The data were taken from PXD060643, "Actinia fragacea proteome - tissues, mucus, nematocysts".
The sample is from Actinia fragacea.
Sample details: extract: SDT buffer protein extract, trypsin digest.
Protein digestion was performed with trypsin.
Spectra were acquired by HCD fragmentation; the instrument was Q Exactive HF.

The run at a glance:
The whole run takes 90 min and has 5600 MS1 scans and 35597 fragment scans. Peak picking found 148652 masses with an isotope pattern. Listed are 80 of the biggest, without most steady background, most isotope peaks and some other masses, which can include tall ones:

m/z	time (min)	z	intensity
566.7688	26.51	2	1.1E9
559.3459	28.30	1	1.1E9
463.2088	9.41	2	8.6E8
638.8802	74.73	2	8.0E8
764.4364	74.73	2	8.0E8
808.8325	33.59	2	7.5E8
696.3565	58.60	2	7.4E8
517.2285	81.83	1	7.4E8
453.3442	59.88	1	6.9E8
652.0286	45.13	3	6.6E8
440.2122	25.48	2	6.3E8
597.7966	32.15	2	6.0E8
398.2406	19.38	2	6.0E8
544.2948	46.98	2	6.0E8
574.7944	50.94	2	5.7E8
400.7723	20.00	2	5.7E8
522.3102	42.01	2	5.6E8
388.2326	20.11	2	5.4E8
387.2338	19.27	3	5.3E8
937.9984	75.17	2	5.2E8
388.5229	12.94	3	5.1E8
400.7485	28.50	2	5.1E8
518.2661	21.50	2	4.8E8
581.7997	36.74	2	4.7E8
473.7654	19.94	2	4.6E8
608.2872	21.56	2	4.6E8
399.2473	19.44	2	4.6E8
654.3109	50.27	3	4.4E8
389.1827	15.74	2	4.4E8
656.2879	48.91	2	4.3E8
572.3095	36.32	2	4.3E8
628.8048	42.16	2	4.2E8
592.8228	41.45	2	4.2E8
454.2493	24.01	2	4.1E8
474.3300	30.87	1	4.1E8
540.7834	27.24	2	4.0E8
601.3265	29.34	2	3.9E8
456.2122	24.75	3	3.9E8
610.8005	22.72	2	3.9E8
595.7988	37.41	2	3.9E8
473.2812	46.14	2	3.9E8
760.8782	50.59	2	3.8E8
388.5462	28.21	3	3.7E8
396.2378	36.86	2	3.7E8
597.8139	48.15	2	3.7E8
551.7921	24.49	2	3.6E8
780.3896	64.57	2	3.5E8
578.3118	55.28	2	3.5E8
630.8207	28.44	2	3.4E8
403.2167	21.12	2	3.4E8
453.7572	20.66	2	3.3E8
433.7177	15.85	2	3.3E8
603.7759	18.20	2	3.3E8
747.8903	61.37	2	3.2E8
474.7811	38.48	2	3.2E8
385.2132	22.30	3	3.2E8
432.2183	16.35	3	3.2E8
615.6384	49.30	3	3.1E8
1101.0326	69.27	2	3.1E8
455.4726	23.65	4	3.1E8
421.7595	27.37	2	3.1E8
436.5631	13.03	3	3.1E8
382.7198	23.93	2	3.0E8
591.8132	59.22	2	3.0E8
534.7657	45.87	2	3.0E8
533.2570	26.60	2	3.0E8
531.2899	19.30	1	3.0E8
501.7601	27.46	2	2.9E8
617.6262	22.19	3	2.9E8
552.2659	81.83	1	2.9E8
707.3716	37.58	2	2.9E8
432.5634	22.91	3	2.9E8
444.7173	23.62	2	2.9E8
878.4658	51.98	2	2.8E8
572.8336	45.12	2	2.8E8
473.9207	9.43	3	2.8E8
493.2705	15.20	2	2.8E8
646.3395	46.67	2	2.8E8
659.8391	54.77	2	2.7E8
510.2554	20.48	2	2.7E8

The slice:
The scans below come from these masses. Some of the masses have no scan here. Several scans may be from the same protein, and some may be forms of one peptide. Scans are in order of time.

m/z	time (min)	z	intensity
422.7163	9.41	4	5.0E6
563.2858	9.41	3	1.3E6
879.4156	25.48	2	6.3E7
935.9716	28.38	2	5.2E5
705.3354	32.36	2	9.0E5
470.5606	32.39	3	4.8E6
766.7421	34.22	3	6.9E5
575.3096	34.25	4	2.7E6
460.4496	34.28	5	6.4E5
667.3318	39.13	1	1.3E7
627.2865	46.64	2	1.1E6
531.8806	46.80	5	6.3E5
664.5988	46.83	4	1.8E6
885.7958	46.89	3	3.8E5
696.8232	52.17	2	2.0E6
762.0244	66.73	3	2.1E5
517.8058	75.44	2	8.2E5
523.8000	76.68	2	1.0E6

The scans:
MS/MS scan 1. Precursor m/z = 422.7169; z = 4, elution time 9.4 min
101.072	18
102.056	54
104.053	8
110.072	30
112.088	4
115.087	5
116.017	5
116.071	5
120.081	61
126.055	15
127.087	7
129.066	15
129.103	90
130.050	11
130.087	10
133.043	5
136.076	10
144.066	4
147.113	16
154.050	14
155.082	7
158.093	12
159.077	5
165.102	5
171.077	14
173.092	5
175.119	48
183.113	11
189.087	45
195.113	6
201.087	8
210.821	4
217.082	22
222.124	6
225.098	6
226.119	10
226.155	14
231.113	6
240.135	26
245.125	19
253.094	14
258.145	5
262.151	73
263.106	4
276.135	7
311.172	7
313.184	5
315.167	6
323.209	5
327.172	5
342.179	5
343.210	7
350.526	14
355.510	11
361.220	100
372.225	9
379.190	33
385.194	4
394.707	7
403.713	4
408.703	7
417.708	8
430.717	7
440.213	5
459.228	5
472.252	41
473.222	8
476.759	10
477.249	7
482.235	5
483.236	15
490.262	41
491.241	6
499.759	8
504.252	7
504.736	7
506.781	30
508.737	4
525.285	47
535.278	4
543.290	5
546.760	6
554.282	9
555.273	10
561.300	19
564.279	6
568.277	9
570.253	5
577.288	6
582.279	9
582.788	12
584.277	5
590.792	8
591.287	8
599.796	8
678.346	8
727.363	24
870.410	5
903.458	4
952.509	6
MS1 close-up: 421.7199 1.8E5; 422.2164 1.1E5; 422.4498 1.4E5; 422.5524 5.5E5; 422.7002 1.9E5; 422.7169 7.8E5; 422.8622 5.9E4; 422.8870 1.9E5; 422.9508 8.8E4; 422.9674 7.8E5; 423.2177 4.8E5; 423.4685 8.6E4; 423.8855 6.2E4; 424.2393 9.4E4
What each peak is: {"y1 +R": 175.119, "y2 +S": 262.151, "y3 +V": 361.220, "y4 +E": 490.262, "y5 +A": 561.300, "y8(2+) +EFQ": 483.236, "b2 +EK": 258.145, "b9(2+)": 564.279, "b10(2+) +A": 599.796, "y1-NH3": 158.093, "y2-NH3": 245.125, "y3-H2O": 343.210, "y4-H2O": 472.252, "y5-H2O": 543.290, "b2-H2O": 240.135, "b3-H2O": 311.172, "b4-H2O": 440.213, "b7-H2O(2+)": 417.708, "b8-H2O(2+)": 491.241, "b9-H2O(2+)": 555.273, "b10-H2O(2+)": 590.792, "b10-NH3(2+)": 591.287, "a1": 102.056, "AE-CO internal": 173.092, "AE internal": 201.087, "FQ internal": 276.135, "immonium Q": 101.072, "immonium H": 110.072, "immonium R-NH3": 112.088, "immonium F": 120.081}
Candidate sequences:
1) EKAEKHEFQAEVSR, 99%
Protein: Endoplasmin-like (LOC116304863, A0A6P8IX34, Actinia tenebrosa)

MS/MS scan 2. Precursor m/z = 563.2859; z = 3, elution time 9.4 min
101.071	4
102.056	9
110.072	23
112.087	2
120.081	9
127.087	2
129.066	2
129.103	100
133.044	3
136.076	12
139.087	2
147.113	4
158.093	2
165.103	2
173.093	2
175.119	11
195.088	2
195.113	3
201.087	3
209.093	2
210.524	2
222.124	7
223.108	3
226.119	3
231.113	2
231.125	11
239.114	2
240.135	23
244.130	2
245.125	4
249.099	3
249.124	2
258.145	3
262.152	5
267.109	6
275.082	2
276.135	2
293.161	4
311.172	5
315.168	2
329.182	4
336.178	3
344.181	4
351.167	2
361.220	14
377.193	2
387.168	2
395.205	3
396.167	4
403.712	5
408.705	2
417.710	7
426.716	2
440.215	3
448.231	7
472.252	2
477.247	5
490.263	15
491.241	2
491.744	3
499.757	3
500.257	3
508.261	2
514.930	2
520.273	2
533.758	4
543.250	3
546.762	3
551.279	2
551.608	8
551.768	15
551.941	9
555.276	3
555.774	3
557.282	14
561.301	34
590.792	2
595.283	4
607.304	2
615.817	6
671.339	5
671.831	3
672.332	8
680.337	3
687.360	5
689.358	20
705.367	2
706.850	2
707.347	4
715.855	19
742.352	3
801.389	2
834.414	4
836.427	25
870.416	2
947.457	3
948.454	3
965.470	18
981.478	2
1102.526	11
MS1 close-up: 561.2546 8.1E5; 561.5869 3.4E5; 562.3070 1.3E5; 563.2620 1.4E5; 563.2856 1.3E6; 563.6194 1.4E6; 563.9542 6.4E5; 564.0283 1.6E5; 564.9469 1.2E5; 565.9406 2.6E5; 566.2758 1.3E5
Same neutral mass as scan 1, at another charge and at about the same time. Shared peaks include that scan's b2, y1, y2, y3, y4 and y5.
What each peak is: {"y1 +R": 175.119, "y2 +S": 262.152, "y3 +V": 361.220, "y4 +E": 490.263, "y5 +A": 561.301, "y6 +Q": 689.358, "y7 +F": 836.427, "y8 +E": 965.470, "y9 +H": 1102.526, "y9(2+)": 551.768, "y10(2+) +K": 615.817, "y11(2+) +E": 680.337, "y12(2+) +A": 715.855, "y13(3+) +K": 520.273, "b2 +EK": 258.145, "b3 +A": 329.182, "b7(2+)": 426.716, "y1-NH3": 158.093, "y2-NH3": 245.125, "y4-H2O": 472.252, "y6-NH3": 672.332, "y6-H2O(2+)": 336.178, "y8-H2O": 947.457, "y9-NH3(2+)": 543.250, "y10-NH3(2+)": 607.304, "y12-H2O(2+)": 706.850, "y12-NH3(2+)": 707.347, "b2-H2O": 240.135, "b3-H2O": 311.172, "b4-H2O": 440.215, "b6-H2O": 705.367, "b7-H2O": 834.414, "b7-H2O(2+)": 417.710, "b8-H2O": 981.478, "b8-H2O(2+)": 491.241, "b9-H2O(2+)": 555.276, "b10-H2O(2+)": 590.792, "a1": 102.056, "prec-H2O(3+)": 557.282, "AE-CO internal": 173.093, "AE internal": 201.087, "HE-CO internal": 239.114, "HE-H2O internal": 249.099, "HE internal": 267.109, "FQ internal": 276.135, "EKH-H2O internal": 377.193, "EKH internal": 395.205, "immonium Q": 101.071, "immonium H": 110.072, "immonium R-NH3": 112.087, "immonium F": 120.081, "b9-H2O(2+) iso1": 555.774, "y8-H2O iso1": 948.454}
Candidate sequences:
1) EKAEKHEFQAEVSR, 99%
Protein: Endoplasmin-like (LOC116304863, A0A6P8IX34, Actinia tenebrosa)

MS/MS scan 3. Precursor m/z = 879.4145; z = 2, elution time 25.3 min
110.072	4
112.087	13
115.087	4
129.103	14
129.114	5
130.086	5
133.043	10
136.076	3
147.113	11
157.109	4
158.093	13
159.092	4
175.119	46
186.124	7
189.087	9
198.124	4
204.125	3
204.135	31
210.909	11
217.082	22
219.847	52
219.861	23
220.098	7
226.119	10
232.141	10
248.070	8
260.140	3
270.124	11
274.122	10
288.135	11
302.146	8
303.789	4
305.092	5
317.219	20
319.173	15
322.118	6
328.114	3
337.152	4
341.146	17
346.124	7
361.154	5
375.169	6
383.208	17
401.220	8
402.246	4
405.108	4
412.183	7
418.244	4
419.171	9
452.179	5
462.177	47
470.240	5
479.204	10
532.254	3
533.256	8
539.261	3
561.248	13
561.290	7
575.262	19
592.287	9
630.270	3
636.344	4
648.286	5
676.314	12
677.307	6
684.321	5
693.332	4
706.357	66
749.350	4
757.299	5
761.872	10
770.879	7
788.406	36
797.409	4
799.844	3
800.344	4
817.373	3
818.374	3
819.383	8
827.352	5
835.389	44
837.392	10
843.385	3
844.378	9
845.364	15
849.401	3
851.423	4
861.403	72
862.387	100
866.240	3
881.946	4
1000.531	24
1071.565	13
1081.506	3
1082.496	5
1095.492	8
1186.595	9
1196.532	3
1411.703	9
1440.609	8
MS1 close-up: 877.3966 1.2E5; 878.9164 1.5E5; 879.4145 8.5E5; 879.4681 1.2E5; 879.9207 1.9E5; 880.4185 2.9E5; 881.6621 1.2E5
What each peak is: {"y1 +K": 147.113, "y2 +G": 204.135, "y3 +I": 317.219, "y5 +ED": 561.290, "y6 +D": 676.314, "y9 +PKV": 1000.531, "y10 +A": 1071.565, "y11 +D": 1186.595, "y13 +PQ": 1411.703, "y13(2+)": 706.357, "y14(2+) +E": 770.879, "y15(2+) +E": 835.389, "b2 +SE": 217.082, "b3 +E": 346.124, "b7": 757.299, "b10 +PKV": 1081.506, "b11 +D": 1196.532, "b13 +ED": 1440.609, "y1-H2O": 129.103, "y1-NH3": 130.086, "y2-H2O": 186.124, "y14-H2O(2+)": 761.872, "b3-H2O": 328.114, "b10-H2O(2+)": 532.254, "a2": 189.087, "PQD internal": 341.146, "PQDA internal": 412.183, "PKVDED internal": 684.321}
Candidate sequences:
1) SEEPQDAPKVDEDIGK selected as M+1, 99%
Protein: Endoplasmin-like (LOC116304863, A0A6P8IX34, Actinia tenebrosa)

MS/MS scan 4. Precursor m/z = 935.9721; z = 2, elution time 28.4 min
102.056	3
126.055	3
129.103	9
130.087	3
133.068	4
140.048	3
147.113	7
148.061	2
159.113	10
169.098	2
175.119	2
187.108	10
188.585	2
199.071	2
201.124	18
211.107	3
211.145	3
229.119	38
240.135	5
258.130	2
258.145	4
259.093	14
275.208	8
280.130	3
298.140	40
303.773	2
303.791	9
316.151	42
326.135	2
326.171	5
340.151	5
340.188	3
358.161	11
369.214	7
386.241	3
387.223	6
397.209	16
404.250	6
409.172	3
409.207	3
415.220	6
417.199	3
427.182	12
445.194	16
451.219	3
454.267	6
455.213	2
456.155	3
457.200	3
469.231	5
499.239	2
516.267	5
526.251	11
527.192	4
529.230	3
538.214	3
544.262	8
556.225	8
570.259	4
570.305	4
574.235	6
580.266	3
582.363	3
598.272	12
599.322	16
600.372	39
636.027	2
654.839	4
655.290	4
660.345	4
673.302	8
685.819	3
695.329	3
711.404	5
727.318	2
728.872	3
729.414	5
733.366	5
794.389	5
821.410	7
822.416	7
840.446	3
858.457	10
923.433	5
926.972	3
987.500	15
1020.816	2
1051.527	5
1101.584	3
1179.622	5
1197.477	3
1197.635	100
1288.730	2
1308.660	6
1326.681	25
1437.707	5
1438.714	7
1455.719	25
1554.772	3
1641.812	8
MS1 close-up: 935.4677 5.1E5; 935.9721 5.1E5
What each peak is: {"y1 +K": 147.113, "y2 +K": 275.208, "y3 +E": 404.250, "y5 +PV": 600.372, "y6 +E": 729.414, "y7 +E": 858.457, "y8 +E": 987.500, "y10 +PI": 1197.635, "y10(2+)": 599.322, "y11 +E": 1326.681, "y12 +E": 1455.719, "y14 +SV": 1641.812, "y14(2+)": 821.410, "b2 +VE": 229.119, "b3 +S": 316.151, "b4 +V": 415.220, "b5 +E": 544.262, "b6 +E": 673.302, "y1-H2O": 129.103, "y1-NH3": 130.087, "y3-H2O": 386.241, "y3-NH3": 387.223, "y5-H2O": 582.363, "y6-H2O": 711.404, "y7-H2O": 840.446, "y10-H2O": 1179.622, "y11-H2O": 1308.660, "y11-H2O(2+)": 654.839, "y12-H2O": 1437.707, "b2-H2O": 211.107, "b3-H2O": 298.140, "b4-H2O": 397.209, "b5-H2O": 526.251, "b6-H2O": 655.290, "a2": 201.124, "a5": 516.267, "SV-CO internal": 159.113, "SV-H2O internal": 169.098, "SV internal": 187.108, "PI internal": 211.145, "EK-H2O internal": 240.135, "EK internal": 258.145, "EE internal": 259.093, "EPV internal": 326.171, "VEE-H2O internal": 340.151, "EPI internal": 340.188, "VEE internal": 358.161, "ESVE internal": 445.194, "PVEK internal": 454.267, "VEEP internal": 455.213, "EEPI internal": 469.231, "PIEEE internal": 598.272, "PIEEEP internal": 695.329, "immonium E": 102.056, "y12-H2O iso1": 1438.714}
Candidate sequences:
1) VESVEEPIEEEPVEKK selected as M+1, 99%
Protein: Endoplasmin-like (LOC116304863, A0A6P8IX34, Actinia tenebrosa)

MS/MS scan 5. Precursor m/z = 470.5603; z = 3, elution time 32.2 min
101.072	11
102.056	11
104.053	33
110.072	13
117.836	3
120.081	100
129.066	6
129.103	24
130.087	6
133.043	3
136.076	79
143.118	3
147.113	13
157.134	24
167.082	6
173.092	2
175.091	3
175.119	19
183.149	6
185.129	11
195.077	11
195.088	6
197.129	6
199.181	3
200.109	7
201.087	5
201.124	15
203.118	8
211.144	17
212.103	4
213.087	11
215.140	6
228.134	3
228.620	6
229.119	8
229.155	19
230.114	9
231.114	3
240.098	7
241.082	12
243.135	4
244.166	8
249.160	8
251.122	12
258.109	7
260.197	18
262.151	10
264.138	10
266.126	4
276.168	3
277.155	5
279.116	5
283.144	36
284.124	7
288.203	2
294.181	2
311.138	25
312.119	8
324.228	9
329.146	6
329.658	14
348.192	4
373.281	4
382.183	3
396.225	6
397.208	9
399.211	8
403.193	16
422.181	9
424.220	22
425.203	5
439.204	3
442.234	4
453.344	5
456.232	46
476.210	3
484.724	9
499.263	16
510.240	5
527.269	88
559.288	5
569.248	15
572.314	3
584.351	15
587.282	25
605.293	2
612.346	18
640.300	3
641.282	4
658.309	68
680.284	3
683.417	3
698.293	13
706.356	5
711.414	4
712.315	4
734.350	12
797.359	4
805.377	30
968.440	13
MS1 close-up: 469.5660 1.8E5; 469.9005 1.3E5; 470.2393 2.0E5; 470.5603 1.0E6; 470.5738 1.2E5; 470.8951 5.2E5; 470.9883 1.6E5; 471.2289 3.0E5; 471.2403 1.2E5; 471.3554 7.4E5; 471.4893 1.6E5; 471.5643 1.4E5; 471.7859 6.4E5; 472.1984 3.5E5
What each peak is: {"y1 +R": 175.119, "y2 +S": 262.151, "y3 +H": 399.211, "y3(2+)": 200.109, "y4 +G": 456.232, "y4(2+)": 228.620, "y5 +A": 527.269, "y5(2+)": 264.138, "y6 +M": 658.309, "y6(2+)": 329.658, "y7 +F": 805.377, "y7(2+)": 403.193, "y8 +Y": 968.440, "y8(2+)": 484.724, "b2 +QE": 258.109, "b3 +A": 329.146, "b4 +I": 442.234, "b5 +Y": 605.293, "y3-NH3": 382.183, "y4-NH3": 439.204, "y5-NH3": 510.240, "y6-H2O": 640.300, "y6-NH3": 641.282, "y8-NH3(2+)": 476.210, "b2-H2O": 240.098, "b2-NH3": 241.082, "b3-H2O": 311.138, "b3-NH3": 312.119, "b4-H2O": 424.220, "b4-NH3": 425.203, "b5-H2O": 587.282, "b6-H2O": 734.350, "a1": 101.072, "a2": 230.114, "AG internal": 129.066, "AI-CO internal": 157.134, "EA-CO internal": 173.092, "AI internal": 185.129, "GH internal": 195.088, "EA internal": 201.087, "IY-CO internal": 249.160, "FM-CO internal": 251.122, "AGH internal": 266.126, "IY internal": 277.155, "FM internal": 279.116, "AIY internal": 348.192, "immonium E": 102.056, "immonium M": 104.053, "immonium H": 110.072, "immonium F": 120.081, "immonium Y": 136.076}
Candidate sequences:
1) QEAIYFMAGHSR, 99%
Protein: Endoplasmin-like (LOC116304863, A0A6P8IX34, Actinia tenebrosa)

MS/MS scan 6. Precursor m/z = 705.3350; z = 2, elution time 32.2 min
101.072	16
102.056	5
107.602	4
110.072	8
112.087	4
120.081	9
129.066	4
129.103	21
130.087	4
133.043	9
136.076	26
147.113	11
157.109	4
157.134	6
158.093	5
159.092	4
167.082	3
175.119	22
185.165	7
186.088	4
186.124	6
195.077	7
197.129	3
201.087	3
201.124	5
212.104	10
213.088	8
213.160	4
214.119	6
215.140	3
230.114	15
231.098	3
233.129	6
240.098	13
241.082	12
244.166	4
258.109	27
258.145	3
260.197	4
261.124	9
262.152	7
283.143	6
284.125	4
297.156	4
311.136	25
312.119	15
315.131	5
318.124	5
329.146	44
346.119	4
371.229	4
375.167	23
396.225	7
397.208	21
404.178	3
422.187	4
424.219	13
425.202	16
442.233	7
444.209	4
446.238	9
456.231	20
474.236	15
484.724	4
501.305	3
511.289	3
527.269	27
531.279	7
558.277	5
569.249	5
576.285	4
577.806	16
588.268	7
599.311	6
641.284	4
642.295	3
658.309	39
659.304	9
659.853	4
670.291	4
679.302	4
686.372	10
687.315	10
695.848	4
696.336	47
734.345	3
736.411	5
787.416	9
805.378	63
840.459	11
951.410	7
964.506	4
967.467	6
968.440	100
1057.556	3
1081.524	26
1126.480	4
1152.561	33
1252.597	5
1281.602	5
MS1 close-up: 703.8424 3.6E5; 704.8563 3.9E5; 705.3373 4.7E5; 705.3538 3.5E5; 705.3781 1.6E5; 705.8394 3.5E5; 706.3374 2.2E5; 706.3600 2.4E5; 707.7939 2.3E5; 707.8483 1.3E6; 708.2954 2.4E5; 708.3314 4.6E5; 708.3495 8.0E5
The same neutral mass as scan 5, in a different charge state and at about the same time. Recurring here: scan 5's y1, y2, y4, y5, y6, y7, y8 and y8(2+).
What each peak is: {"y1 +R": 175.119, "y2 +S": 262.152, "y4 +GH": 456.231, "y5 +A": 527.269, "y6 +M": 658.309, "y7 +F": 805.378, "y8 +Y": 968.440, "y8(2+)": 484.724, "y9 +I": 1081.524, "y10 +A": 1152.561, "y11 +E": 1281.602, "b2 +QE": 258.109, "b3 +A": 329.146, "b4 +I": 442.233, "y1-H2O": 157.109, "y1-NH3": 158.093, "y6-NH3": 641.284, "y8-NH3": 951.410, "b2-H2O": 240.098, "b2-NH3": 241.082, "b3-H2O": 311.136, "b3-NH3": 312.119, "b4-H2O": 424.219, "b4-NH3": 425.202, "b5-NH3": 588.268, "b6-H2O": 734.345, "a1": 101.072, "a2": 230.114, "prec-H2O(2+)": 696.336, "AG internal": 129.066, "EA internal": 201.087, "immonium E": 102.056, "immonium H": 110.072, "immonium R-NH3": 112.087, "immonium F": 120.081, "immonium Y": 136.076}
Candidate sequences:
1) QEAIYFMAGHSR, 99%
Protein: Endoplasmin-like (LOC116304863, A0A6P8IX34, Actinia tenebrosa)

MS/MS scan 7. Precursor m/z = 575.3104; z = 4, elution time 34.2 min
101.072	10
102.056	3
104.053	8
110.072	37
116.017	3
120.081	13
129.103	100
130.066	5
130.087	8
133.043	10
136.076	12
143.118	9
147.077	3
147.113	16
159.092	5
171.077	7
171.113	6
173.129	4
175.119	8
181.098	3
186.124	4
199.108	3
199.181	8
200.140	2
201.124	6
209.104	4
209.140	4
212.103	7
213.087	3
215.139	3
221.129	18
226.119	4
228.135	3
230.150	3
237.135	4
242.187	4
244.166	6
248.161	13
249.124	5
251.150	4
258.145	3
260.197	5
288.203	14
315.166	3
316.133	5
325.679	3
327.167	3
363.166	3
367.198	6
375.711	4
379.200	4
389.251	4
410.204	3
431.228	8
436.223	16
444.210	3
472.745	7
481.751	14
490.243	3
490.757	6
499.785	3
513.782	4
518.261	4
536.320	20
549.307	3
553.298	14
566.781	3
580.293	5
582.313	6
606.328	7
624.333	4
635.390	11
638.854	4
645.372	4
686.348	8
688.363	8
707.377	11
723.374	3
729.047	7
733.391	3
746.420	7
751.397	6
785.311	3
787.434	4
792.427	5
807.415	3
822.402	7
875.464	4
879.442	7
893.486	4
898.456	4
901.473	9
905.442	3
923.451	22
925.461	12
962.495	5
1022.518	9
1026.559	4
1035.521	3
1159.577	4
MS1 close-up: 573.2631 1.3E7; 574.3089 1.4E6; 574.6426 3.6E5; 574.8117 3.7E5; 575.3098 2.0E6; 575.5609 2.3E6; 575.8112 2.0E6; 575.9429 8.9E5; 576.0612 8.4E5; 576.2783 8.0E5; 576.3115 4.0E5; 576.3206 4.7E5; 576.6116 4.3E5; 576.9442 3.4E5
What each peak is: {"y1 +K": 147.113, "y2 +T": 248.161, "y3 +M": 379.200, "y4 +G": 436.223, "y5 +I": 549.307, "y6 +G": 606.328, "y7 +T": 707.377, "y8 +D": 822.402, "y9 +T": 923.451, "y10 +V": 1022.518, "y11 +H": 1159.577, "y11(2+)": 580.293, "y15(2+)": 807.415, "y17(3+) +KE": 624.333, "y19(3+) +AD": 686.348, "y20(3+) +K": 729.047, "b2 +IK": 242.187, "b9": 1026.559, "b9(2+)": 513.782, "b11(2+) +LH": 638.854, "b16(2+)": 875.464, "y1-H2O": 129.103, "y1-NH3": 130.087, "y2-H2O": 230.150, "y3-H2O(2+)": 181.098, "y9-H2O": 905.442, "GIG internal": 228.135, "KAD internal": 315.166, "ADKE internal": 444.210, "immonium E": 102.056, "immonium M": 104.053, "immonium H": 110.072}
Candidate sequences:
1) IKADKENNILHVTDTGIGMTK, 99%
Protein: Endoplasmin-like (LOC116304863, A0A6P8IX34, Actinia tenebrosa)

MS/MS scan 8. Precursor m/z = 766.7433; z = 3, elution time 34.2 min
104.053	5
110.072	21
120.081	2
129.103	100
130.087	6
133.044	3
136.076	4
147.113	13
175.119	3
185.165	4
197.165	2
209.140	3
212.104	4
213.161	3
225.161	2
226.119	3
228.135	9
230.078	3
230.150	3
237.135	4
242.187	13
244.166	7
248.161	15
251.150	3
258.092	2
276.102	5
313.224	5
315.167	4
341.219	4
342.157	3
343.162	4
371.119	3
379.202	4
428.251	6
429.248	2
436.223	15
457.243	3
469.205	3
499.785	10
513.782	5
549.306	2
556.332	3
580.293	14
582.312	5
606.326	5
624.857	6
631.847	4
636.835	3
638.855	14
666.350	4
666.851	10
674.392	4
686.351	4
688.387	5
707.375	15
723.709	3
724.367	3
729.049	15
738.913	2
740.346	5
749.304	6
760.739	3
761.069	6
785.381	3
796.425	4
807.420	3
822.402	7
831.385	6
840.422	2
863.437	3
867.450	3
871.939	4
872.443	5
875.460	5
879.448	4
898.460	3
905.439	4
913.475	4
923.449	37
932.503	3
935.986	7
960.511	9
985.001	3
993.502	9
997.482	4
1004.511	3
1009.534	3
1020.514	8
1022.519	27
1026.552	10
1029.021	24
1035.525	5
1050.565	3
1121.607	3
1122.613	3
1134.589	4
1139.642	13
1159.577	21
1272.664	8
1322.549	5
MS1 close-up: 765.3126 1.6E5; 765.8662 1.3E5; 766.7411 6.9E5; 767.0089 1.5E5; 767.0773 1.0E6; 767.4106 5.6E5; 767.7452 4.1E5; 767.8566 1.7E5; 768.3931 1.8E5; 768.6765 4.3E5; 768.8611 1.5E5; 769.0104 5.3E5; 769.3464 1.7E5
The same neutral mass as scan 7, in a different charge state and at about the same time. Shared peaks include that scan's y8, y9, y10, y11, y11(2+), y15(2+), y19(3+) and y20(3+).
What each peak is: {"y1 +K": 147.113, "y2 +T": 248.161, "y3 +M": 379.202, "y4 +G": 436.223, "y5 +I": 549.306, "y6 +G": 606.326, "y7 +T": 707.375, "y8 +D": 822.402, "y9 +T": 923.449, "y10 +V": 1022.519, "y11 +H": 1159.577, "y11(2+)": 580.293, "y12 +L": 1272.664, "y12(2+)": 636.835, "y15(2+) +NNI": 807.420, "y16(2+) +E": 871.939, "y17(2+) +K": 935.986, "y18(2+) +D": 993.502, "y19(2+) +A": 1029.021, "y19(3+)": 686.351, "y20(3+) +K": 729.049, "b2 +IK": 242.187, "b3 +A": 313.224, "b4 +D": 428.251, "b8": 913.475, "b8(2+)": 457.243, "b9 +I": 1026.552, "b9(2+)": 513.782, "b10 +L": 1139.642, "b11(2+) +H": 638.855, "b12(2+) +V": 688.387, "b13(2+) +T": 738.913, "b14(2+) +D": 796.425, "b16(2+) +TG": 875.460, "b18(2+) +IG": 960.511, "y1-H2O": 129.103, "y1-NH3": 130.087, "y2-H2O": 230.150, "y9-H2O": 905.439, "y10-H2O": 1004.511, "y19-NH3(2+)": 1020.514, "b2-NH3": 225.161, "b9-NH3": 1009.534, "b10-NH3": 1122.613, "prec-H2O(3+)": 760.739, "prec-NH3(3+)": 761.069, "HV-CO internal": 209.140, "NI internal": 228.135, "HV internal": 237.135, "LH internal": 251.150, "KAD internal": 315.167, "NIL internal": 341.219, "immonium M": 104.053, "immonium H": 110.072, "y16(2+) iso1": 872.443}
Candidate sequences:
1) IKADKENNILHVTDTGIGMTK, 99%
Protein: Endoplasmin-like (LOC116304863, A0A6P8IX34, Actinia tenebrosa)

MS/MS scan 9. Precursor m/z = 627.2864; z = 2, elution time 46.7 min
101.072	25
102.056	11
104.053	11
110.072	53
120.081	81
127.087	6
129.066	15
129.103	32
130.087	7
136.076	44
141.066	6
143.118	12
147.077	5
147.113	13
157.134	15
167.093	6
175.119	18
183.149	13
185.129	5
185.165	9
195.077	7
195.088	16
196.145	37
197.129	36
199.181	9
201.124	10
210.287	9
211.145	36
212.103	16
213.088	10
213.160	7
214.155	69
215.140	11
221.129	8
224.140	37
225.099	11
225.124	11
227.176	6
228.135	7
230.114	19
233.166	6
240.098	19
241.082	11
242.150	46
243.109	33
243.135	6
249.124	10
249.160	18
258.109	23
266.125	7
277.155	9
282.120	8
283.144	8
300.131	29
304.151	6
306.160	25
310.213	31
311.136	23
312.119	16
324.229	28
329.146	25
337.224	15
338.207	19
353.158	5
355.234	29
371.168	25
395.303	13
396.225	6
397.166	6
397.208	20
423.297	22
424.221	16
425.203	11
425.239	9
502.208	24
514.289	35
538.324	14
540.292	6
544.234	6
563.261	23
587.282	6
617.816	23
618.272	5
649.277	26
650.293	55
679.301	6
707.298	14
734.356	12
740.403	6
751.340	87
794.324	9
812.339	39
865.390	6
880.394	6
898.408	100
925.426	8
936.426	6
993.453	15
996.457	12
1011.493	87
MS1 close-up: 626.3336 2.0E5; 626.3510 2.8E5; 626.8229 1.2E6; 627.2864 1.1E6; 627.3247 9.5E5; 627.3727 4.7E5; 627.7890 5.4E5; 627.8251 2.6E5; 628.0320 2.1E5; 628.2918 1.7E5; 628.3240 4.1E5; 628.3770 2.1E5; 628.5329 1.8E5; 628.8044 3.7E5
Relative to scan 6, this peptide measures about 156.10 Da lighter. Shared peaks include scan 6's b2 and b3. Moved by the same mass: scan 6's y4 to 300.131 (y3 here), y5 to 371.168 (y4 here), y6 to 502.208 (y5 here), y7 to 649.277 (y6 here), y8 to 812.339 (y7 here).
What each peak is: {"y2 +HS": 243.109, "y3 +G": 300.131, "y4 +A": 371.168, "y5 +M": 502.208, "y6 +F": 649.277, "y7 +Y": 812.339, "y8 +I": 925.426, "y9 +A": 996.457, "y10(2+) +E": 563.261, "b2 +QE": 258.109, "b3 +A": 329.146, "y2-H2O": 225.099, "y3-H2O": 282.120, "y4-H2O": 353.158, "y7-H2O": 794.324, "b2-H2O": 240.098, "b2-NH3": 241.082, "b3-H2O": 311.136, "b3-NH3": 312.119, "b4-H2O": 424.221, "b4-NH3": 425.203, "b5-H2O": 587.282, "b6-H2O": 734.356, "b7-H2O": 865.390, "b8-H2O": 936.426, "b9-H2O": 993.453, "a1": 101.072, "a2": 230.114, "AGH internal": 266.125, "MAGH internal": 397.166, "immonium E": 102.056, "immonium M": 104.053, "immonium H": 110.072, "immonium F": 120.081, "immonium Y": 136.076}
Candidate sequences:
1) QEAIYFMAGHS, 99%
Protein: Endoplasmin-like (LOC116304863, A0A6P8IX34, Actinia tenebrosa)

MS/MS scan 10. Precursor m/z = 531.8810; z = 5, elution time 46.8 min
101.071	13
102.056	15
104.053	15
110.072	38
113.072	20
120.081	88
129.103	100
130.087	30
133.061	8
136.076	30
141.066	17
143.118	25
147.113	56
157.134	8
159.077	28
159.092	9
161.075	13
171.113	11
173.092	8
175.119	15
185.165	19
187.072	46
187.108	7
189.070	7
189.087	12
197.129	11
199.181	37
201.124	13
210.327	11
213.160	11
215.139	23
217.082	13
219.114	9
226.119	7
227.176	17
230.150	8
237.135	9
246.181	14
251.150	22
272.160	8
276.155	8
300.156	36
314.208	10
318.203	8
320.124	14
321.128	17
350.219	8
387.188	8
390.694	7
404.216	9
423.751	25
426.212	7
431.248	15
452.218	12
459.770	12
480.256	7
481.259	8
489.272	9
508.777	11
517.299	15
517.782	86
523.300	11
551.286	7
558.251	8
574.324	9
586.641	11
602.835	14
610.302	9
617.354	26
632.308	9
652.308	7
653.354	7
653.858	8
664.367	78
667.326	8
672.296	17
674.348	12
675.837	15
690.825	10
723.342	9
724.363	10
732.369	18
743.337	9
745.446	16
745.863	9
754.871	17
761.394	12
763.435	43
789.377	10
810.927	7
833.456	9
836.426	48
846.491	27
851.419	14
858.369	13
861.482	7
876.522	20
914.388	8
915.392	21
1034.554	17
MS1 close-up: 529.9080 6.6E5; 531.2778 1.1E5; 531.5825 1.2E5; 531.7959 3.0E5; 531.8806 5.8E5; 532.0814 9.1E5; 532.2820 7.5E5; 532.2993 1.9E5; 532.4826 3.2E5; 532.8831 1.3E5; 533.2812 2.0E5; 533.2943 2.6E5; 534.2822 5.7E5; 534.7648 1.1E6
What each peak is: {"y1 +K": 147.113, "y2 +V": 246.181, "y5 +EEL": 617.354, "y6 +K": 745.446, "y7 +T": 846.491, "y7(2+)": 423.751, "y8(2+) +M": 489.272, "y9 +G": 1034.554, "y9(2+)": 517.782, "y10(2+) +I": 574.324, "y11(2+) +G": 602.835, "y12(2+) +T": 653.354, "y14(2+) +TD": 761.394, "y15(2+) +V": 810.927, "y16(3+) +H": 586.641, "b2 +AD": 187.072, "b5 +KEN": 558.251, "b6 +N": 672.296, "b12(2+)": 675.837, "b14(2+) +TG": 754.871, "y1-H2O": 129.103, "y1-NH3": 130.087, "y9-H2O(2+)": 508.777, "b12-NH3(2+)": 667.326, "b14-H2O(2+)": 745.863, "a2": 159.077, "TGI internal": 272.160, "LHV internal": 350.219, "KEE internal": 387.188, "immonium E": 102.056, "immonium M": 104.053, "immonium H": 110.072, "y12(2+) iso1": 653.858}
Candidate sequences:
1) ADKENNILHVTDTGIGMTKEELVK, 99%
Protein: Endoplasmin-like (LOC116304863, A0A6P8IX34, Actinia tenebrosa)

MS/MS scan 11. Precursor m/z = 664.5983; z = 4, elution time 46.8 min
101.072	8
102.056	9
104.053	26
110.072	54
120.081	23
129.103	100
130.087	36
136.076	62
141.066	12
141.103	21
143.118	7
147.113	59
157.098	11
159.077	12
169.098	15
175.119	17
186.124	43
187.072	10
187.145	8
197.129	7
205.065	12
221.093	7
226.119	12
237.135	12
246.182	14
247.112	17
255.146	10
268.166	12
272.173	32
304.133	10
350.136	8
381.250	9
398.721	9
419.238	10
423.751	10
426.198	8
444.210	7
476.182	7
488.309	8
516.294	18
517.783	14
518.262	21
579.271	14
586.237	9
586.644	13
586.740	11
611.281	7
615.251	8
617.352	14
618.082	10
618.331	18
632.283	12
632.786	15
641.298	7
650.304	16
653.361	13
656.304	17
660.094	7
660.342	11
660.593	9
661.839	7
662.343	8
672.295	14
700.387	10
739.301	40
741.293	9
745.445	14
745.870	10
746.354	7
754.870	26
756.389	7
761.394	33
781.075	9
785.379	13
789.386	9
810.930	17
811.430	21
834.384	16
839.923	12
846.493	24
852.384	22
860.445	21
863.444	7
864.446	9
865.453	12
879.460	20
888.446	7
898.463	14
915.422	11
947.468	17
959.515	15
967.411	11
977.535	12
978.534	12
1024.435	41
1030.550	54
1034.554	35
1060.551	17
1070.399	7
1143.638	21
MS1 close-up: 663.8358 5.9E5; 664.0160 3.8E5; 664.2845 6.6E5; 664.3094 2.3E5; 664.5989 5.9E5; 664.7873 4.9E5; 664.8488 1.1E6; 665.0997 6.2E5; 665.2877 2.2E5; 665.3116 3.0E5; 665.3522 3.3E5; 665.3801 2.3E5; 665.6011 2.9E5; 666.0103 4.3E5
The same neutral mass as scan 10, in a different charge state and at about the same time. Recurring here: scan 10's y7, y7(2+), y9, y9(2+), y12(2+), y14(2+), y15(2+) and y16(3+).
What each peak is: {"y1 +K": 147.113, "y2 +V": 246.182, "y4 +EL": 488.309, "y5 +E": 617.352, "y6 +K": 745.445, "y7 +T": 846.493, "y7(2+)": 423.751, "y8 +M": 977.535, "y9 +G": 1034.554, "y9(2+)": 517.783, "y12(2+) +TGI": 653.361, "y14(2+) +TD": 761.394, "y15(2+) +V": 810.930, "y16(2+) +H": 879.460, "y16(3+)": 586.644, "y21(3+)": 781.075, "y22(4+) +K": 618.082, "b2 +AD": 187.072, "b4 +KE": 444.210, "b6 +NN": 672.295, "b7 +I": 785.379, "b8 +L": 898.463, "b9(2+) +H": 518.262, "b14(2+)": 754.870, "b16(2+) +IG": 839.923, "y1-H2O": 129.103, "y1-NH3": 130.087, "y8-H2O": 959.515, "b4-H2O": 426.198, "b14-H2O(2+)": 745.870, "b14-NH3(2+)": 746.354, "a2": 159.077, "prec-H2O(4+)": 660.094, "prec-NH3(4+)": 660.342, "immonium E": 102.056, "immonium M": 104.053, "immonium H": 110.072, "y22(4+) iso1": 618.331, "prec-NH3(4+) iso1": 660.593, "y15(2+) iso1": 811.430, "y8 iso1": 978.534}
Candidate sequences:
1) ADKENNILHVTDTGIGMTKEELVK, 99%
Protein: Endoplasmin-like (LOC116304863, A0A6P8IX34, Actinia tenebrosa)

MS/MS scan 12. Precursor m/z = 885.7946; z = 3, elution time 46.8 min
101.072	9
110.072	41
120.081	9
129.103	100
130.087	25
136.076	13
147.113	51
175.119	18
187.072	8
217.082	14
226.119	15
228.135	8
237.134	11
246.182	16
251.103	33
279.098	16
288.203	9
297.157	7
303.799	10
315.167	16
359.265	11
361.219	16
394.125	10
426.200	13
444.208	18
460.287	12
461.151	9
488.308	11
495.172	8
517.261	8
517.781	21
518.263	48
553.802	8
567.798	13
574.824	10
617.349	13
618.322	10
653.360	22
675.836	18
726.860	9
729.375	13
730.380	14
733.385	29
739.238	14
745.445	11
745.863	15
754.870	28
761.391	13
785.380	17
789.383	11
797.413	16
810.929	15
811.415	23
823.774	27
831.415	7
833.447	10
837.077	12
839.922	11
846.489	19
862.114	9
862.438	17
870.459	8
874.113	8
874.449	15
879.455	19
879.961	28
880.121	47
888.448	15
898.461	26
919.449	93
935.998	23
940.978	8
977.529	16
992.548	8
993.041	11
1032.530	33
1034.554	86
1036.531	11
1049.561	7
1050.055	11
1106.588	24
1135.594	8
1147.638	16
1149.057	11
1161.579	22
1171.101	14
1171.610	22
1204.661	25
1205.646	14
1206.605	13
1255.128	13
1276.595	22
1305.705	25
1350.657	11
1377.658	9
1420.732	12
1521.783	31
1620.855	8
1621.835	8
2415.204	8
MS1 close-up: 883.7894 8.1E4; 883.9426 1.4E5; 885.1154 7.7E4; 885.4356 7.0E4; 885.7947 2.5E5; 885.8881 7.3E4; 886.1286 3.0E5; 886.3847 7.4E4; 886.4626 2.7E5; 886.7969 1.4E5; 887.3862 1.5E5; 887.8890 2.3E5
The same neutral mass as scan 11, at another charge and at about the same time. The peaks in common include scan 11's y7, y8, y9, y9(2+), y12(2+), y14(2+), y15(2+) and y16(2+).
What each peak is: {"y1 +K": 147.113, "y2 +V": 246.182, "y3 +L": 359.265, "y4 +E": 488.308, "y5 +E": 617.349, "y6 +K": 745.445, "y7 +T": 846.489, "y8 +M": 977.529, "y9 +G": 1034.554, "y9(2+)": 517.781, "y10 +I": 1147.638, "y11 +G": 1204.661, "y12 +T": 1305.705, "y12(2+)": 653.360, "y13 +D": 1420.732, "y14 +T": 1521.783, "y14(2+)": 761.391, "y15 +V": 1620.855, "y15(2+)": 810.929, "y16(2+) +H": 879.455, "y17(2+) +L": 935.998, "y18(2+) +I": 992.548, "y19(2+) +N": 1049.561, "y20(2+) +N": 1106.588, "y21(2+) +E": 1171.101, "y22(3+) +K": 823.774, "y23(3+) +D": 862.114, "b2 +AD": 187.072, "b3 +K": 315.167, "b4 +E": 444.208, "b7 +NNI": 785.380, "b8 +L": 898.461, "b9(2+) +H": 518.263, "b10(2+) +V": 567.798, "b11(2+) +T": 618.322, "b12 +D": 1350.657, "b12(2+)": 675.836, "b14(2+) +TG": 754.870, "b15 +I": 1621.835, "b15(2+)": 811.415, "b16(2+) +G": 839.922, "b21(2+)": 1149.057, "b23(2+) +LV": 1255.128, "y1-H2O": 129.103, "y1-NH3": 130.087, "y16-H2O(2+)": 870.459, "b3-H2O": 297.157, "b4-H2O": 426.200, "b14-H2O(2+)": 745.863, "b16-NH3(2+)": 831.415, "prec-NH3(3+)": 880.121, "TD internal": 217.082, "NI internal": 228.135, "HV internal": 237.134, "immonium H": 110.072, "y16(2+) iso1": 879.961, "y19(2+) iso1": 1050.055, "y21(2+) iso1": 1171.610}
Candidate sequences:
1) ADKENNILHVTDTGIGMTKEELVK, 99%
Protein: Endoplasmin-like (LOC116304863, A0A6P8IX34, Actinia tenebrosa)

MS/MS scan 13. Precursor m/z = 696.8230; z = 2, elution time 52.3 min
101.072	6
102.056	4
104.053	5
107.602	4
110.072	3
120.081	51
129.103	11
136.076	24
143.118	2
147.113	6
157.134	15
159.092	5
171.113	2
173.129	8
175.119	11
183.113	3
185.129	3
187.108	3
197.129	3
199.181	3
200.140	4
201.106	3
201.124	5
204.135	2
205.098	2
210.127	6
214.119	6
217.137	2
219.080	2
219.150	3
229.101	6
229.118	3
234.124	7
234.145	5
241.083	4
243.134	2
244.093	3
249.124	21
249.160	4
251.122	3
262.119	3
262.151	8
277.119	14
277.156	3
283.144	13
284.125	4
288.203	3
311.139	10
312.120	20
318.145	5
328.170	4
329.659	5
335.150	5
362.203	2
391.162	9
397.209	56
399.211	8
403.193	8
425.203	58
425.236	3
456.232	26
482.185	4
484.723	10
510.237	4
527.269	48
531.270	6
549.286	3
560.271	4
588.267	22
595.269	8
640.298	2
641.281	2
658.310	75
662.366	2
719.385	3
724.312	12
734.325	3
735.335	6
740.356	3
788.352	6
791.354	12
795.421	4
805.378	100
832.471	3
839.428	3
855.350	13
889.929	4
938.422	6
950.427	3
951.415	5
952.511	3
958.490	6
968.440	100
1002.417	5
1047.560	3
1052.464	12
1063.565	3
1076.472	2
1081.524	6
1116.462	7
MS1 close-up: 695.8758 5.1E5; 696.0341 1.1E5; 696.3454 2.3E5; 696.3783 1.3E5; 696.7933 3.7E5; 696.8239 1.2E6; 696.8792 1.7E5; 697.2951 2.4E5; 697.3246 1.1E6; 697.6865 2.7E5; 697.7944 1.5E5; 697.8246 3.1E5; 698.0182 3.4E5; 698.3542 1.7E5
Relative to scan 6, this peptide measures about 17.02 Da lighter. Recurring here: that scan's y2, y4, y5, y6, y7, y8, y8(2+) and y9. Moved by the same mass: that scan's b2 to 241.083, b3 to 312.120, b4 to 425.203.
What each peak is: {"y1 +R": 175.119, "y2 +S": 262.151, "y3 +H": 399.211, "y4 +G": 456.232, "y5 +A": 527.269, "y6 +M": 658.310, "y6(2+)": 329.659, "y7 +F": 805.378, "y7(2+)": 403.193, "y8 +Y": 968.440, "y8(2+)": 484.723, "y9 +I": 1081.524, "b2 +(-17.03)-QE": 241.083, "b3 +A": 312.120, "b4 +I": 425.203, "b5 +Y": 588.267, "b6 +F": 735.335, "y5-NH3": 510.237, "y6-H2O": 640.298, "y6-NH3": 641.281, "y7-NH3": 788.352, "y8-H2O": 950.427, "y8-NH3": 951.415, "a3": 284.125, "a4": 397.209, "a5": 560.271, "AI-CO internal": 157.134, "AI internal": 185.129, "IY-CO internal": 249.160, "IY internal": 277.156, "YF-CO internal": 283.144, "YF internal": 311.139, "immonium Q": 101.072, "immonium E": 102.056, "immonium M": 104.053, "immonium H": 110.072, "immonium F": 120.081, "immonium Y": 136.076}
Candidate sequences:
1) (-17.03)-QEAIYFMAGHSR, 99%
Protein: Endoplasmin-like (LOC116304863, A0A6P8IX34, Actinia tenebrosa)
Probable co-eluting peptide: FENFMELM(+15.99)C(+57.02)R (2+, m/z 696.79): b2 277.119, y2 335.150, b3 391.162, y3 482.185, y4 595.269, y5 724.312, y6 855.350, y7 1002.417, y8 1116.462

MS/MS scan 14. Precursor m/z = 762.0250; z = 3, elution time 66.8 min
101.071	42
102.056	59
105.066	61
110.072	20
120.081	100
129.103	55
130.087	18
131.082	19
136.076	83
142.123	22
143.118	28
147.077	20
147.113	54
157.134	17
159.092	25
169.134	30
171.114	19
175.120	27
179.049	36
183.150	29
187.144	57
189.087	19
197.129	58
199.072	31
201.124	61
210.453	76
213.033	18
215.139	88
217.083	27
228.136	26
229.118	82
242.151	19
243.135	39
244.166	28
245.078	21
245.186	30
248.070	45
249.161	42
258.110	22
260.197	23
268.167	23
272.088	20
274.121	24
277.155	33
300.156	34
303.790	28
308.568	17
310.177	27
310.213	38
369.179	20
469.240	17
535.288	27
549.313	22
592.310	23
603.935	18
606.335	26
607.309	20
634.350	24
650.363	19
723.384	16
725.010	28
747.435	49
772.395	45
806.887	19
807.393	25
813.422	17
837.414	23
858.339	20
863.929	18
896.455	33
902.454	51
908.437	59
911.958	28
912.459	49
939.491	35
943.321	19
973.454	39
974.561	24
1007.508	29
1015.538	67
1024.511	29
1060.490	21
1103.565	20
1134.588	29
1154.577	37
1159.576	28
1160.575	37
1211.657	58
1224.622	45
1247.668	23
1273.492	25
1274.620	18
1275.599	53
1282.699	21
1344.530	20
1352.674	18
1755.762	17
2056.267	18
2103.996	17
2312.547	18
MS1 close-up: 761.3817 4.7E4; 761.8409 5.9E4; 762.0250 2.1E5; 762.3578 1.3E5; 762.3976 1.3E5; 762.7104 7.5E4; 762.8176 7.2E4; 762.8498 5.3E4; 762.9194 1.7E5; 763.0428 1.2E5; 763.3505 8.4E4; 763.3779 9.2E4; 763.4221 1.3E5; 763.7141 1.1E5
What each peak is: {"y1 +R": 175.120, "y7": 837.414, "y8 +A": 908.437, "y9 +V": 1007.508, "y10 +F": 1154.577, "y14(2+)": 806.887, "y16(2+) +PL": 911.958, "b2 +ES": 217.083, "y11-NH3": 1274.620, "b2-H2O": 199.072, "a1": 102.056, "a2": 189.087, "immonium H": 110.072, "immonium F": 120.081, "immonium Y": 136.076, "y14(2+) iso1": 807.393, "y16(2+) iso1": 912.459}
Candidate sequences:
1) ESEDPLGYTHFVAEGEVTFR selected as M+1, 90%
Protein: Endoplasmin-like (LOC116304863, A0A6P8IX34, Actinia tenebrosa)

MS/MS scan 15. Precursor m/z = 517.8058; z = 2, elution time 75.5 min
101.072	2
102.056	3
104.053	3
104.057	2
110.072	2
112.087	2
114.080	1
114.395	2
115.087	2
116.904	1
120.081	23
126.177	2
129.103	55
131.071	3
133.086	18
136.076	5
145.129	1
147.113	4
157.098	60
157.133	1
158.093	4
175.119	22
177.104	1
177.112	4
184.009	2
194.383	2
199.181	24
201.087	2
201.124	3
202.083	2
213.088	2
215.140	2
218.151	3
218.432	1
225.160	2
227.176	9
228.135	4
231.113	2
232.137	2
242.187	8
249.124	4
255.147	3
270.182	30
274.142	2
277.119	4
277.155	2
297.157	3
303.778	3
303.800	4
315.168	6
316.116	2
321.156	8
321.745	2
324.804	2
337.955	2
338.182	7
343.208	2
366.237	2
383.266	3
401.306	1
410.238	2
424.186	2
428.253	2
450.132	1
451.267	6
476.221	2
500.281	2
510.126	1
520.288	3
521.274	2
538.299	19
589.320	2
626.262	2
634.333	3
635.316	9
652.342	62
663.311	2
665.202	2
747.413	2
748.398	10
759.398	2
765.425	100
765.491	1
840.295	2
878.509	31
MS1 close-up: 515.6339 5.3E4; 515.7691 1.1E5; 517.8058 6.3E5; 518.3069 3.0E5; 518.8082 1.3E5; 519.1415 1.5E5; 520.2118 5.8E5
What each peak is: {"y1 +R": 175.119, "y2 +Y": 338.182, "y3 +L": 451.267, "y4 +S": 538.299, "y5 +N": 652.342, "y6 +I": 765.425, "y7 +I": 878.509, "b1 +(+43.01)-L": 157.098, "b2 +I": 270.182, "b3 +I": 383.266, "y1-NH3": 158.093, "y2-NH3": 321.156, "y4-H2O": 520.288, "y4-NH3": 521.274, "y5-H2O": 634.333, "y5-NH3": 635.316, "y6-H2O": 747.413, "y6-NH3": 748.398, "a1": 129.103, "a2": 242.187, "II-CO internal": 199.181, "SL internal": 201.124, "NS internal": 202.083, "II internal": 227.176, "IN internal": 228.135, "LY internal": 277.155, "INS-H2O internal": 297.157, "INS internal": 315.168, "IINS internal": 428.253, "immonium R-NH3": 112.087, "immonium Y": 136.076}
Candidate sequences:
1) (+43.01)-LIINSLYR, 90%
Protein: Endoplasmin-like (LOC116304863, A0A6P8IX34, Actinia tenebrosa)

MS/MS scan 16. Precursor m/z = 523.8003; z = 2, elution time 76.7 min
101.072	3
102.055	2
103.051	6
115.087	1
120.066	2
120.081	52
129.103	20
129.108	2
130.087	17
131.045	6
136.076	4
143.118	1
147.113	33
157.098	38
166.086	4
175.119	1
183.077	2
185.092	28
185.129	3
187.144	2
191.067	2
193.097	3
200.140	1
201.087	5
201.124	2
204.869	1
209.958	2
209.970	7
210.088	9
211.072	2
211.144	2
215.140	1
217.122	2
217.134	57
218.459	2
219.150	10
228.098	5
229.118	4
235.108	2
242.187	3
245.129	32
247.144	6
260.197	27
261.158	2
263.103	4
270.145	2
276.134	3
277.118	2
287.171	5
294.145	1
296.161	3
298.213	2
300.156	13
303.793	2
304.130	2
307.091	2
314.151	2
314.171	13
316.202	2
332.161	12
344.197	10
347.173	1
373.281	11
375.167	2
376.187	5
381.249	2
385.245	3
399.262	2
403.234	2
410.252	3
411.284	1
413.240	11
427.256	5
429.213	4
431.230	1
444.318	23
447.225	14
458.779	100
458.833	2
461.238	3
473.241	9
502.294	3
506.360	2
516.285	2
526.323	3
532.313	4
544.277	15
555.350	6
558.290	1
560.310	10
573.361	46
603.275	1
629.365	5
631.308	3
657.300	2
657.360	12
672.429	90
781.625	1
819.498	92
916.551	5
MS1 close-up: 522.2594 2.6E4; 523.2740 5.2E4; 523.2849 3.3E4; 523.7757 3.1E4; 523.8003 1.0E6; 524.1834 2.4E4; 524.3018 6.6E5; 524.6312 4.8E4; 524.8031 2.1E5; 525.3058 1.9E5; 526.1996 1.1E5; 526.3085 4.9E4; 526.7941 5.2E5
What each peak is: {"y1 +K": 147.113, "y2 +L": 260.197, "y3 +L": 373.281, "y4 +A": 444.318, "y5 +E": 573.361, "y6 +V": 672.429, "y7 +F": 819.498, "y7(2+)": 410.252, "y8 +P": 916.551, "y8(2+)": 458.779, "b1 +(+43.01)-S": 131.045, "b2 +P": 228.098, "b3 +F": 375.167, "b5 +VE": 603.275, "y1-H2O": 129.103, "y1-NH3": 130.087, "y2-H2O": 242.187, "y5-H2O": 555.350, "b2-H2O": 210.088, "a1": 103.051, "a3": 347.173, "EA-H2O internal": 183.077, "AL internal": 185.129, "EA internal": 201.087, "VE-CO internal": 201.124, "PF-CO internal": 217.134, "FV-CO internal": 219.150, "VE internal": 229.118, "PF internal": 245.129, "FV internal": 247.144, "EAL-H2O internal": 296.161, "ALL internal": 298.213, "VEA internal": 300.156, "EAL internal": 314.171, "PFV internal": 344.197, "FVE internal": 376.187, "VEAL internal": 413.240, "EALL internal": 427.256, "FVEA internal": 447.225, "PFVE internal": 473.241, "PFVEA internal": 544.277, "PFVEAL internal": 657.360, "immonium E": 102.055, "immonium F": 120.081}
Candidate sequences:
1) (+43.01)-SPFVEALLK, 90%
Protein: Endoplasmin-like (LOC116304863, A0A6P8IX34, Actinia tenebrosa)

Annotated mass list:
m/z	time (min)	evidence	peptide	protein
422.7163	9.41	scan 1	EKAEKHEFQAEVSR	Endoplasmin-like (A0A6P8IX34)
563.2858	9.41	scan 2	EKAEKHEFQAEVSR	Endoplasmin-like (A0A6P8IX34)
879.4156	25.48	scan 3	SEEPQDAPKVDEDIGK selected as M+1	Endoplasmin-like (A0A6P8IX34)
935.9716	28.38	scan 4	VESVEEPIEEEPVEKK selected as M+1	Endoplasmin-like (A0A6P8IX34)
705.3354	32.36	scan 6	QEAIYFMAGHSR	Endoplasmin-like (A0A6P8IX34)
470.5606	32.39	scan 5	QEAIYFMAGHSR	Endoplasmin-like (A0A6P8IX34)
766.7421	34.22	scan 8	IKADKENNILHVTDTGIGMTK	Endoplasmin-like (A0A6P8IX34)
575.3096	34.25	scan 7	IKADKENNILHVTDTGIGMTK	Endoplasmin-like (A0A6P8IX34)
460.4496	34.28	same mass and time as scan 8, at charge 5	IKADKENNILHVTDTGIGMTK	Endoplasmin-like (A0A6P8IX34)
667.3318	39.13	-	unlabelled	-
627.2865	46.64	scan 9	QEAIYFMAGHS	Endoplasmin-like (A0A6P8IX34)
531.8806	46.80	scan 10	ADKENNILHVTDTGIGMTKEELVK	Endoplasmin-like (A0A6P8IX34)
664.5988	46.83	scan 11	ADKENNILHVTDTGIGMTKEELVK	Endoplasmin-like (A0A6P8IX34)
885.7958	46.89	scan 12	ADKENNILHVTDTGIGMTKEELVK	Endoplasmin-like (A0A6P8IX34)
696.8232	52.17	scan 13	(-17.03)-QEAIYFMAGHSR	Endoplasmin-like (A0A6P8IX34)
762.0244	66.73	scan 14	ESEDPLGYTHFVAEGEVTFR selected as M+1	Endoplasmin-like (A0A6P8IX34)
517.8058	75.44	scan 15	(+43.01)-LIINSLYR	Endoplasmin-like (A0A6P8IX34)
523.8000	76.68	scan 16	(+43.01)-SPFVEALLK	Endoplasmin-like (A0A6P8IX34)

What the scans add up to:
- Scans 1, 2, 3, 4, 5, 6, 7, 8, 9, 10, 11, 12, 13, 14, 15 and 16: 10 peptides of Endoplasmin-like (LOC116304863, A0A6P8IX34, Actinia tenebrosa). These scans cover residues 29-44, 78-91, 95-102, 143-168, 294-309, 402-421, 571-582 and 588-596 of its 859 residues.